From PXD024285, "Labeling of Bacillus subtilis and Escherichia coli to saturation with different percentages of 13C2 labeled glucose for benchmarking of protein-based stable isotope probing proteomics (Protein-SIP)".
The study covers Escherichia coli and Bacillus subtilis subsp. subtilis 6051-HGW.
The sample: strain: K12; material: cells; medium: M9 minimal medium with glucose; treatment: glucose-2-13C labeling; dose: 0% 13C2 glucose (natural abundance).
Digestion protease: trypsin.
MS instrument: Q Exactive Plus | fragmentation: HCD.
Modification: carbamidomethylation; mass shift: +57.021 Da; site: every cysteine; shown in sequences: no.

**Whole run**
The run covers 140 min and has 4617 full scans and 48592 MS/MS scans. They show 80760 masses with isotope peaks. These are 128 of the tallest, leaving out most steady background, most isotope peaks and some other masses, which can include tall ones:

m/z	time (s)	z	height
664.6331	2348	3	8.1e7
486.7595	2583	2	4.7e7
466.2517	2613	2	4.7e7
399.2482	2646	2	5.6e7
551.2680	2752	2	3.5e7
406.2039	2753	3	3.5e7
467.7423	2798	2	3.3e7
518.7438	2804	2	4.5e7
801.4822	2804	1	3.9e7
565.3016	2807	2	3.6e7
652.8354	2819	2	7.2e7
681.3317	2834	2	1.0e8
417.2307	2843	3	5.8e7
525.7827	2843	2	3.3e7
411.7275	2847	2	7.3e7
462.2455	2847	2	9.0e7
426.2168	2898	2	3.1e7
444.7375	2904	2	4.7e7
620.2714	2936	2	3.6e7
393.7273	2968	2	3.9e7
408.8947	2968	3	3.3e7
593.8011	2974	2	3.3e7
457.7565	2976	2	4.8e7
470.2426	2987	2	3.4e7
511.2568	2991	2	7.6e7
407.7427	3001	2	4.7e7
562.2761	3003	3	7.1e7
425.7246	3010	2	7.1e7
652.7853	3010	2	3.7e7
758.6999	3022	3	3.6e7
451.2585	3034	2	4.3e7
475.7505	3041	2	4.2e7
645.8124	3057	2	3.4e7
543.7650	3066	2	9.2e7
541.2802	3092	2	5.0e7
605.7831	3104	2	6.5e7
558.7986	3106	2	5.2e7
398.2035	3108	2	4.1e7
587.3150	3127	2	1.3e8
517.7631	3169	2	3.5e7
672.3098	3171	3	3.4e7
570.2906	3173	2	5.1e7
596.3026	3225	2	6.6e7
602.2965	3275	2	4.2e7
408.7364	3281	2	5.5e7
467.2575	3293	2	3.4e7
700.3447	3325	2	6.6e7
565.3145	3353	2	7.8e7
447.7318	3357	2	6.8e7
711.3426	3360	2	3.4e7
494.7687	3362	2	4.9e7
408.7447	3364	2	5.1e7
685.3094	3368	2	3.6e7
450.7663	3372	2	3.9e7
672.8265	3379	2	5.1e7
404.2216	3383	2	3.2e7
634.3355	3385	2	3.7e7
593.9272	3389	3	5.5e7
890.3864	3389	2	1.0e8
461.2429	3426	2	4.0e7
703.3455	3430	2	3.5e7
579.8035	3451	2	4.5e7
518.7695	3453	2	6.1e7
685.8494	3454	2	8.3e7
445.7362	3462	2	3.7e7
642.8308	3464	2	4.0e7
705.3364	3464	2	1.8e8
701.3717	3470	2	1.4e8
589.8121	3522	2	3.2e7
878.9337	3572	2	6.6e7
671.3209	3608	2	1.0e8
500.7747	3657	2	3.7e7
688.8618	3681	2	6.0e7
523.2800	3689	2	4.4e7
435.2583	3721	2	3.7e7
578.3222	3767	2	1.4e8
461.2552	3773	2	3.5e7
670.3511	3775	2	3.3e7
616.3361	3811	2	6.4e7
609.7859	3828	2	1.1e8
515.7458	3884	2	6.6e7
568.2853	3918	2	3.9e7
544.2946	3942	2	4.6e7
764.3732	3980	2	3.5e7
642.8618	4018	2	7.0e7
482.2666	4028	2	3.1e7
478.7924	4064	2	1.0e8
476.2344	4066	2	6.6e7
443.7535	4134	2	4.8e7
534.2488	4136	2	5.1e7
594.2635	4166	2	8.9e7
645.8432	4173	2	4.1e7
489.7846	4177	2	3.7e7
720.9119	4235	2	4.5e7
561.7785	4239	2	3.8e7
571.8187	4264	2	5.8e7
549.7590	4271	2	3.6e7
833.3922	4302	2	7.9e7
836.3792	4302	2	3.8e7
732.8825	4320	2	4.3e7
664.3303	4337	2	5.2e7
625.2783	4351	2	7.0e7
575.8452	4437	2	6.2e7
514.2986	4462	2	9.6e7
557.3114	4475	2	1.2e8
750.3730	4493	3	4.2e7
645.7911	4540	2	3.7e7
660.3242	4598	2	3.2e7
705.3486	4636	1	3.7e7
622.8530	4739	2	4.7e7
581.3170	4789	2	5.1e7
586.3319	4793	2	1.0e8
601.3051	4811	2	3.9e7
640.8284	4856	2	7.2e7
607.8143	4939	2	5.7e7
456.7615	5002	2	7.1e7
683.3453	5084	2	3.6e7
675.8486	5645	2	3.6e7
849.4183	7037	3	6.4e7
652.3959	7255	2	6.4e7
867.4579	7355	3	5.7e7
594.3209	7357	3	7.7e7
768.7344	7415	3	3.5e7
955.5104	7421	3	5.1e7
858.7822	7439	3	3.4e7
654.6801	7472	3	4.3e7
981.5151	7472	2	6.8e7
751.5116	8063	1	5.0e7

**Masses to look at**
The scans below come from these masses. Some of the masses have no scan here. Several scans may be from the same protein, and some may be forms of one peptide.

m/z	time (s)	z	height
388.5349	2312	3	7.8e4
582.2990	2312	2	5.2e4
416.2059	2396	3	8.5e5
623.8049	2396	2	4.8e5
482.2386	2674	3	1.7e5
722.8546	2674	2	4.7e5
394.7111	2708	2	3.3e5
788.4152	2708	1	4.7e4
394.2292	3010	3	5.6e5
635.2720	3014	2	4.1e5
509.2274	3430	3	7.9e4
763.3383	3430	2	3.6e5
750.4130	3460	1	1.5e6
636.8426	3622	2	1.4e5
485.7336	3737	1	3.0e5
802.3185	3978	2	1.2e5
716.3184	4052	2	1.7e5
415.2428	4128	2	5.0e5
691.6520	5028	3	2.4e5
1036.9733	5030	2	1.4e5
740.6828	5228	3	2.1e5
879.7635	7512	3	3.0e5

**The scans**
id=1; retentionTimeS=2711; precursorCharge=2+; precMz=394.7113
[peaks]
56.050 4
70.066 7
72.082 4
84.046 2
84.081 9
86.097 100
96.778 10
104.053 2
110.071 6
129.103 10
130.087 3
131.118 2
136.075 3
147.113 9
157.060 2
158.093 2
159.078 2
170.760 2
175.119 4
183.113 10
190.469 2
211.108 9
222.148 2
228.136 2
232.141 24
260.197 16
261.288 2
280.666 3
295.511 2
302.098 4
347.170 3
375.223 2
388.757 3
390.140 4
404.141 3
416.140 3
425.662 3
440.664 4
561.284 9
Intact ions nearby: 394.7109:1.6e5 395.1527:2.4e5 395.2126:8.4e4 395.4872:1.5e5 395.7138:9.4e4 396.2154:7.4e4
Peak annotations:
  147.113 y1
  260.197 y2
  375.223 y3
  561.284 y5
  228.136 b2
  129.103 y1-H2O
  130.087 y1-NH3
  211.108 b2-NH3
  302.098 internal GED
  416.140 internal NGED
  84.046 immonium E-H2O
  84.081 immonium K-NH3
  86.097 immonium L/I
ID: LNGEDLK
P(correct): 0.85
Not ruled out: none in contention
Source protein: Aminopeptidase N (pepN, P04825)

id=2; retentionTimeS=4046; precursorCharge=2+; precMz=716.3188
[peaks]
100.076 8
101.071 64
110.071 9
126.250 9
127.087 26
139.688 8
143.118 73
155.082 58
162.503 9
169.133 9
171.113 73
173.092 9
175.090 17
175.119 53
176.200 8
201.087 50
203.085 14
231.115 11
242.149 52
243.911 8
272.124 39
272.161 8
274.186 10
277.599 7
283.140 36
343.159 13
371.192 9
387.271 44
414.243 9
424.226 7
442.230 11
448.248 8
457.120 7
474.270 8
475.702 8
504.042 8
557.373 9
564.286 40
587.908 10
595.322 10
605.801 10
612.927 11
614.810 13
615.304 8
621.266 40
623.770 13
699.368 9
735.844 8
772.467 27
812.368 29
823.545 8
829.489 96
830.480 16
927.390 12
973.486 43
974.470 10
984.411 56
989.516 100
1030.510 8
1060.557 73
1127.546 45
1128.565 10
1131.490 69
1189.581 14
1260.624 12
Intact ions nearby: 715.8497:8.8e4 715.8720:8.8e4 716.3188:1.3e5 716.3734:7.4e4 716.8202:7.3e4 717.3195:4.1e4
Peak annotations:
  175.119 y1
  448.248 y4
  595.322 y5
  812.368 y7
  927.390 y8
  984.411 y9
  1131.490 y10
  173.092 b2
  621.266 y11-H2O++
  155.082 b2-H2O
  283.140 b3-H2O
  101.071 immonium Q
ID: ATQFGDGCFTTAR
P(correct): 0.99
Not ruled out: none in contention
Source protein: Aminodeoxychorismate lyase (pabC, P28305)
Looks chimeric with: AVAEACGSQAVIVR [z=2] - b2 171.113, b3 242.149, y2 274.186, b4 371.192, y3 387.271, b5 442.230, y5 557.373, y7 772.467, y8 829.489, y9 989.516, y10 1060.557, y12 1260.624

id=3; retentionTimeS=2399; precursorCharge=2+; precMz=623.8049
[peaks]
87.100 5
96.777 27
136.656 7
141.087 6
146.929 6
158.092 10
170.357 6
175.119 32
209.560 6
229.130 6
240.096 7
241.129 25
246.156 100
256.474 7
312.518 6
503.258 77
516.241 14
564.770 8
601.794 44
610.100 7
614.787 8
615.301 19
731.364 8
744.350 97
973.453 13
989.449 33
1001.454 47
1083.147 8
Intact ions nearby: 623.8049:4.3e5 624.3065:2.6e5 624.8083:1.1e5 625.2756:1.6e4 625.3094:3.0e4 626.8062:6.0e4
Peak annotations:
  175.119 y1
  246.156 y2
  503.258 y4
  731.364 y6
  989.449 y8
  516.241 b4
  744.350 b6
  1001.454 b8
  158.092 y1-NH3
  229.130 y2-NH3
  564.770 y9-NH3++
  241.129 b2-NH3
  973.453 a8
ID: TREELDQEAR
P(correct): 0.99
Not ruled out: none in contention
Source protein: Der GTPase-activating protein YihI (yihI, P0A8H6)

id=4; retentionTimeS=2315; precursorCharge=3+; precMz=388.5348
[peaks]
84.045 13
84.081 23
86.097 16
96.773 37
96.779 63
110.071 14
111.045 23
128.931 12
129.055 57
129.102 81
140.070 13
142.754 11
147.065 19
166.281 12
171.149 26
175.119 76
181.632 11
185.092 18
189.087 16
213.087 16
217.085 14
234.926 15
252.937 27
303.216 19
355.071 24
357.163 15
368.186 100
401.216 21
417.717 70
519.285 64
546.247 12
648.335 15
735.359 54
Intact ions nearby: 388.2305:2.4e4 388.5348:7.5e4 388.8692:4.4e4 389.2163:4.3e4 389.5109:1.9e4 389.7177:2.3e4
Peak annotations:
  175.119 y1
  303.216 y2
  519.285 y4
  648.335 y5
  735.359 y6
  368.186 y6++
  417.717 y7++
  213.087 b2-H2O
  84.045 immonium E-H2O
  84.081 immonium K-NH3
ID: ETVVSESEKR
P(correct): 0.99
Not ruled out: none in contention
Source protein: Aminodeoxychorismate synthase component 1 (pabB, P05041)

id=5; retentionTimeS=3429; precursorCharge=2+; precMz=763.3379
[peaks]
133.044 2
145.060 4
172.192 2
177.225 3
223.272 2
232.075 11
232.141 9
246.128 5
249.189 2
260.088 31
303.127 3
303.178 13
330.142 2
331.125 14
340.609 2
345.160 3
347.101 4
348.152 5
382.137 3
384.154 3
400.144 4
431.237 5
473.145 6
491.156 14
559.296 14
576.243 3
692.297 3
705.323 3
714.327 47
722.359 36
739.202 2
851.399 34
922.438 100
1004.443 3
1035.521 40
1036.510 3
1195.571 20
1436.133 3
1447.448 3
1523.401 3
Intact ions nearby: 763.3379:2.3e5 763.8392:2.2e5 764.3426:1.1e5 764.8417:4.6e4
Peak annotations:
  232.141 y2
  303.178 y3
  431.237 y4
  559.296 y5
  722.359 y6
  851.399 y7
  922.438 y8
  1035.521 y9
  145.060 b2
  260.088 b3
  331.125 b4
  491.156 b5
  473.145 b5-H2O
  232.075 internal AC
  345.160 internal ACI
  347.101 internal DAC
  133.044 immonium C(cam)
ID: SGDACIAEYQQAGR
P(correct): 0.99
Not ruled out: none in contention
Source protein: Bifunctional ligase/repressor BirA (birA, P06709)

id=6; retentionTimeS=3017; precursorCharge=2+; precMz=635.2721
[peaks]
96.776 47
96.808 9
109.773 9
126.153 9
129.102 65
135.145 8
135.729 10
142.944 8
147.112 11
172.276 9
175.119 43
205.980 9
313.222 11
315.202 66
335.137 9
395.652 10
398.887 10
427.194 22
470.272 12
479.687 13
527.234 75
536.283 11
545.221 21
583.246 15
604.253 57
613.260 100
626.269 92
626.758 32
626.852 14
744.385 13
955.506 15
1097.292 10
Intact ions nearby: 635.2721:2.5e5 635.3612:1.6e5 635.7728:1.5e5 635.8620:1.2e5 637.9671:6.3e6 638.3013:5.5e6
Peak annotations: none
ID: not identified

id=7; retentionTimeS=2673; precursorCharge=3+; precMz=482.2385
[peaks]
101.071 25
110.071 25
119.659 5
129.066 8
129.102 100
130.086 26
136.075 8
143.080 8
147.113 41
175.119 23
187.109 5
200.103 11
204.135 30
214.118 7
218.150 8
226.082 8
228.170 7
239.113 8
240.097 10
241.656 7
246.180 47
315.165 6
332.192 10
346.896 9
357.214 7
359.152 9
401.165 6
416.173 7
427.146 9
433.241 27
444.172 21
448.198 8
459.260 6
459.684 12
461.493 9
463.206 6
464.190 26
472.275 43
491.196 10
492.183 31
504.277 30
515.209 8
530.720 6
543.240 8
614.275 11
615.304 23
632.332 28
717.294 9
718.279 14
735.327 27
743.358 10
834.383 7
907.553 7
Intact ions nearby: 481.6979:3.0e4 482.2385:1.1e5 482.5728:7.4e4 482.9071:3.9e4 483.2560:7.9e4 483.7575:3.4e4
Peak annotations:
  147.113 y1
  218.150 y2
  332.192 y3
  433.241 y4
  504.277 y5
  632.332 y6
  214.118 b2
  444.172 b4
  543.240 b5
  614.275 b6
  129.102 y1-H2O
  130.086 y1-NH3
  315.165 y3-NH3
  615.304 y6-NH3
  427.146 b4-NH3
  416.173 a4
  401.165 internal DDVA
  101.071 immonium Q
ID: VNDDVAAQQATNAK
P(correct): 0.99
Not ruled out: none in contention
Source protein: Cell division protein FtsB (ftsB, P0A6S6)

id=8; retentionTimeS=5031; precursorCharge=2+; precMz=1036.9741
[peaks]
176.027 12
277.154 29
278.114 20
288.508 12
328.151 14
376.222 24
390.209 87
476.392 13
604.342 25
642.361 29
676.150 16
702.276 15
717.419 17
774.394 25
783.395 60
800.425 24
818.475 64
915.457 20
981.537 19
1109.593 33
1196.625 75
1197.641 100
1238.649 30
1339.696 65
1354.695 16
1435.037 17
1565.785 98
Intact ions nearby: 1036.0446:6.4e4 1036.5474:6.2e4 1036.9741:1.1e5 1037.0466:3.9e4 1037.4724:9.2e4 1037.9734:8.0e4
Peak annotations:
  390.209 y3
  604.342 y5
  717.419 y6
  818.475 y7
  981.537 y8
  1109.593 y9
  1238.649 y10
  1339.696 y11
  1565.785 y13
  783.395 y13++
  774.394 y13-H2O++
  278.114 internal YN
  328.151 internal PET
ID: DDYNPETEQYTLTISQR
P(correct): 0.99
Not ruled out: none in contention
Source protein: Aminopeptidase N (pepN, P04825)

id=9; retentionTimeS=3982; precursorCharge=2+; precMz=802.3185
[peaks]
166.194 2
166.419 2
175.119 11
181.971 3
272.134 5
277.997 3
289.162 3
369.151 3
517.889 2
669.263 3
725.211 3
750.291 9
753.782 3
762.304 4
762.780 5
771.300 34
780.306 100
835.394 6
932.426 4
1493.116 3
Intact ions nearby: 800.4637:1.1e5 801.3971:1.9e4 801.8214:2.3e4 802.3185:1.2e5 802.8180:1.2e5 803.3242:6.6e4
Peak annotations: none
ID: unknown

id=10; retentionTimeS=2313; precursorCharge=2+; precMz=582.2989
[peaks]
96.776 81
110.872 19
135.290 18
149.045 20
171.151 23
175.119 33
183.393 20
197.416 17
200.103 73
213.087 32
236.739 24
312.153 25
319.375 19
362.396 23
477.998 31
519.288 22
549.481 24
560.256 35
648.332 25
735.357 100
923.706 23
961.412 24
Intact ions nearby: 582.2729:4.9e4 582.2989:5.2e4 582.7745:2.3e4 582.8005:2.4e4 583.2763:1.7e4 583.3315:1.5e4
The same neutral mass as scan 4, at another charge and at about the same time. Recurring here: that scan's y1, y4, y5 and y6.
Peak annotations:
  175.119 y1
  519.288 y4
  648.332 y5
  735.357 y6
  213.087 b2-H2O
  312.153 b3-H2O
ID: ETVVSESEKR
P(correct): 0.90
Not ruled out: none in contention
Source protein: Aminodeoxychorismate synthase component 1 (pabB, P05041)

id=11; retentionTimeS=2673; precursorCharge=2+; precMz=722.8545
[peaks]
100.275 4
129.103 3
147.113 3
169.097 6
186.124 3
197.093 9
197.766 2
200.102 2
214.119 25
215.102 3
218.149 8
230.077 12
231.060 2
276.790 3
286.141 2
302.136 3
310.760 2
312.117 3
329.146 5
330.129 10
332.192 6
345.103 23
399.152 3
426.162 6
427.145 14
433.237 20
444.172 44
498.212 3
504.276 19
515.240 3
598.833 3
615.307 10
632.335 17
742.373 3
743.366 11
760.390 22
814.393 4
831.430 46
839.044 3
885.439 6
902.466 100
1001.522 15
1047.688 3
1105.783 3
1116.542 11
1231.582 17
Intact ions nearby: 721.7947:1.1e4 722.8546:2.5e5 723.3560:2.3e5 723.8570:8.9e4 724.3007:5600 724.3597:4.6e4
Same neutral mass as scan 7, at another charge and at about the same time. The peaks in common include that scan's b2, b4, y1, y2, y3, y4, y5 and y6.
Peak annotations:
  147.113 y1
  218.149 y2
  332.192 y3
  433.237 y4
  504.276 y5
  632.335 y6
  760.390 y7
  831.430 y8
  902.466 y9
  1001.522 y10
  1116.542 y11
  1231.582 y12
  214.119 b2
  329.146 b3
  444.172 b4
  129.103 y1-H2O
  615.307 y6-NH3
  742.373 y7-H2O
  743.366 y7-NH3
  814.393 y8-NH3
  885.439 y9-NH3
  197.093 b2-NH3
  312.117 b3-NH3
  426.162 b4-H2O
  427.145 b4-NH3
  186.124 a2
  200.102 internal AQ
  215.102 internal DV
  230.077 internal ND
  231.060 internal DD
  286.141 internal DVA
  330.129 internal DDV
  345.103 internal NDD
ID: VNDDVAAQQATNAK
P(correct): 0.99
Not ruled out: none in contention
Source protein: Cell division protein FtsB (ftsB, P0A6S6)

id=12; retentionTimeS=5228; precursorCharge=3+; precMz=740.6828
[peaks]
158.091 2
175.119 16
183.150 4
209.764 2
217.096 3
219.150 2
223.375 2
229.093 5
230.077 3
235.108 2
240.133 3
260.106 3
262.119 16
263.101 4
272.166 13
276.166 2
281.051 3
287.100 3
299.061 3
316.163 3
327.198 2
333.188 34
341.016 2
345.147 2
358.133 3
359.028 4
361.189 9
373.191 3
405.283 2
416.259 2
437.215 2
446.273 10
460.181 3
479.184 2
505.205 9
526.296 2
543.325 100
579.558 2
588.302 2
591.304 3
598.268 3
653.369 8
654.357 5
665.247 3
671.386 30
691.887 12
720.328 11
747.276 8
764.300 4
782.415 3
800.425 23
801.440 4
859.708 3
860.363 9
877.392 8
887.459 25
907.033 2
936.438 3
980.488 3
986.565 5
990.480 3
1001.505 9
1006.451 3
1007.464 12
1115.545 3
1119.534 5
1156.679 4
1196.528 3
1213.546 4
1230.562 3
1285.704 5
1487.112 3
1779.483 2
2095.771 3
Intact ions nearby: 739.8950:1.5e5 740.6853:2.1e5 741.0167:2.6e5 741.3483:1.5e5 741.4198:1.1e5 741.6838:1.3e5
Peak annotations: none
ID: not identified

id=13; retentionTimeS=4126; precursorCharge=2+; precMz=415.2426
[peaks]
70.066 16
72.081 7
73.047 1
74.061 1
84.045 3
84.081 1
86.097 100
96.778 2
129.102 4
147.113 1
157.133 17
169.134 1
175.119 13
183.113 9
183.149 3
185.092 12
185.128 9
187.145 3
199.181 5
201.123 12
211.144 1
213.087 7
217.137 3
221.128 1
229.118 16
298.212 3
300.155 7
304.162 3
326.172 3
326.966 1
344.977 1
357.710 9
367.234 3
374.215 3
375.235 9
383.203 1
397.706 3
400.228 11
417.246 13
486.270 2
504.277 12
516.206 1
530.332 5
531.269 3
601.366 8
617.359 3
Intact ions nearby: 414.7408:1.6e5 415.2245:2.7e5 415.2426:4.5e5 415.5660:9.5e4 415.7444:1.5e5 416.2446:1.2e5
Peak annotations:
  175.119 y1
  304.162 y2
  417.246 y3
  530.332 y4
  601.366 y5
  229.118 b2
  300.155 b3
  201.123 a2
  157.133 internal AL-CO
  185.128 internal AL
  298.212 internal ALL
  84.045 immonium E-H2O
  86.097 immonium L/I
ID: LDALLER
P(correct): 0.99
Not ruled out: none in contention
Source protein: Der GTPase-activating protein YihI (yihI, P0A8H6)

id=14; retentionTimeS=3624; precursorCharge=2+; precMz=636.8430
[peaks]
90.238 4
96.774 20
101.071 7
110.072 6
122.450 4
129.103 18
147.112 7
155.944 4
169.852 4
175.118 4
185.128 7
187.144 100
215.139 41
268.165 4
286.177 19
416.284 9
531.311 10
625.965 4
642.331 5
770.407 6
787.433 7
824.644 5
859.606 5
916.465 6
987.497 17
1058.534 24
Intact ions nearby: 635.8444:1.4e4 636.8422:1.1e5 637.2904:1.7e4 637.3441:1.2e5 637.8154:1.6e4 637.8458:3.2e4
Peak annotations:
  147.112 y1
  416.284 y4
  531.311 y5
  787.433 y7
  916.465 y8
  987.497 y9
  1058.534 y10
  215.139 b2
  286.177 b3
  129.103 y1-H2O
  770.407 y7-NH3
  268.165 b3-H2O
  187.144 a2
  185.128 internal LA
  101.071 immonium Q
ID: TLAAEQQN[Deamidated]GVLK
P(correct): 0.98
Not ruled out: none in contention
Source protein: Aminodeoxychorismate lyase (pabC, P28305)

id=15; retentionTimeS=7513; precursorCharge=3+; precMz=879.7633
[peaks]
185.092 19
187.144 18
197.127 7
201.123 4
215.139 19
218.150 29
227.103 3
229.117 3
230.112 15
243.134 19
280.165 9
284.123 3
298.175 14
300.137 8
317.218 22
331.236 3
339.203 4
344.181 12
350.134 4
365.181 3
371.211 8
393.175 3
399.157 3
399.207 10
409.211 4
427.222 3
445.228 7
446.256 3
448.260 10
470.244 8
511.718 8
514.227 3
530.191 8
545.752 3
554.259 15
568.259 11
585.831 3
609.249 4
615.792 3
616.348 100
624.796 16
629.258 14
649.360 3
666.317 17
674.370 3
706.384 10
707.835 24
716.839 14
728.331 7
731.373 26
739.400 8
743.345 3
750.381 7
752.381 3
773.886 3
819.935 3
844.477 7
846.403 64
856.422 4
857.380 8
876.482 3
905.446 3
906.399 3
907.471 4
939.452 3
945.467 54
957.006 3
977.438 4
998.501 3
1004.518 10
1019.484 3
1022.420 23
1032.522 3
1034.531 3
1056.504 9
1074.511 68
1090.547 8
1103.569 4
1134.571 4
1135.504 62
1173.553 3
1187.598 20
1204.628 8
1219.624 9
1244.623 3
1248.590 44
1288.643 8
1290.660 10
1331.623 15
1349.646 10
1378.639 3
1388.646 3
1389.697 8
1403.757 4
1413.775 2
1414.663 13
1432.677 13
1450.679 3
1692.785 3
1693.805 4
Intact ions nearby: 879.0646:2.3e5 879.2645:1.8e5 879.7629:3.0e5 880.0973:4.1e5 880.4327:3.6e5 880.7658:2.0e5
Peak annotations:
  218.150 y2
  317.218 y3
  448.260 y4
  616.348 y6
  731.373 y7
  846.403 y8
  945.467 y9
  1074.511 y10
  1187.598 y11
  1288.643 y12
  1389.697 y13
  230.112 b3
  393.175 b4
  1022.420 b9
  511.718 b9++
  1135.504 b10
  568.259 b10++
  1248.590 b11
  624.796 b11++
  1349.646 b12
  1450.679 b13
  1692.785 b15
  201.123 y2-NH3
  1056.504 y10-H2O
  615.792 b11-H2O++
  1331.623 b12-H2O
  666.317 b12-H2O++
  1432.677 b13-H2O
  716.839 b13-H2O++
  365.181 a4
  187.144 internal LT-CO
  197.127 internal LT-H2O
  215.139 internal LT
  229.117 internal EV
  243.134 internal EL
  284.123 internal DPA
  300.137 internal PAM
  344.181 internal TLE
  350.134 internal AYD
  399.207 internal PAMV
  445.228 internal TTLE
  470.244 internal PAMVA
ID: SAAYDFTHELLTTLEVDDPAMVAK
P(correct): 0.99
Not ruled out: none in contention
Source protein: HTH-type transcriptional regulator YjdC (yjdC, P0ACU7)

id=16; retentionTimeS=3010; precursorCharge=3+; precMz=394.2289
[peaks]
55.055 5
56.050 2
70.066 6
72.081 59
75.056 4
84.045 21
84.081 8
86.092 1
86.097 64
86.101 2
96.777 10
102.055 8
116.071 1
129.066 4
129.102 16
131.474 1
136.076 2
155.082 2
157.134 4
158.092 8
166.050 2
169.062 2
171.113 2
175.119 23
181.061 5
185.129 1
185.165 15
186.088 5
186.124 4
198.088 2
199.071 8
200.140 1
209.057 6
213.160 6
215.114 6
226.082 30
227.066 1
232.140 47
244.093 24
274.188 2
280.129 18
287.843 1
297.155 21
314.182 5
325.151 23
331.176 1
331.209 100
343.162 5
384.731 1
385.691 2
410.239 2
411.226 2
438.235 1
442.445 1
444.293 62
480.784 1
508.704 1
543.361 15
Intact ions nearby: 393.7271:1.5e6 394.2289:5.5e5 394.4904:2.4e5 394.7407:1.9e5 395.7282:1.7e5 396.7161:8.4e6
Peak annotations: none
ID: none found

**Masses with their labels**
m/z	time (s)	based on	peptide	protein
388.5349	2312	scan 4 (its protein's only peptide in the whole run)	ETVVSESEKR	pabB (rests on one peptide)
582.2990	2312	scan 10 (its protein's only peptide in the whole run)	ETVVSESEKR	pabB (rests on one peptide)
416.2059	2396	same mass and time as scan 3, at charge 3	TREELDQEAR	yihI
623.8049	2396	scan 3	TREELDQEAR	yihI
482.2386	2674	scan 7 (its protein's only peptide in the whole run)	VNDDVAAQQATNAK	ftsB (rests on one peptide)
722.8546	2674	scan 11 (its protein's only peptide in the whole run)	VNDDVAAQQATNAK	ftsB (rests on one peptide)
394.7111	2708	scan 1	LNGEDLK	pepN
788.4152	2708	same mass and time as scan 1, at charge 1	LNGEDLK	pepN
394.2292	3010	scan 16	unknown	-
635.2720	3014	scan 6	unknown	-
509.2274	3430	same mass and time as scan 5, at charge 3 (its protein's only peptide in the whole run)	SGDACIAEYQQAGR	birA (rests on one peptide)
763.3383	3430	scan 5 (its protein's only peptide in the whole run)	SGDACIAEYQQAGR	birA (rests on one peptide)
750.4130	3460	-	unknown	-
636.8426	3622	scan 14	TLAAEQQN[Deamidated]GVLK	pabC
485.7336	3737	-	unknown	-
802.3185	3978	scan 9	unknown	-
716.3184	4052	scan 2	ATQFGDGCFTTAR	pabC
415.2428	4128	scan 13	LDALLER	yihI
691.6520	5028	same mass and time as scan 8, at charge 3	DDYNPETEQYTLTISQR	pepN
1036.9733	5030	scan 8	DDYNPETEQYTLTISQR	pepN
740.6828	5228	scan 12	unknown	-
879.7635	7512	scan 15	SAAYDFTHELLTTLEVDDPAMVAK	yjdC

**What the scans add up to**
- Scans 1 and 8: 2 peptides of Aminopeptidase N (pepN, P04825). These scans cover residues 54-60 and 452-468 of its 870 residues.
- Scans 2 and 14: 2 peptides of Aminodeoxychorismate lyase (pabC, P28305). These scans cover residues 18-30 and 69-80 of its 269 residues.
- Scans 3 and 13: 2 peptides of Der GTPase-activating protein YihI (yihI, P0A8H6). These scans cover residues 20-29 and 108-114 of its 169 residues.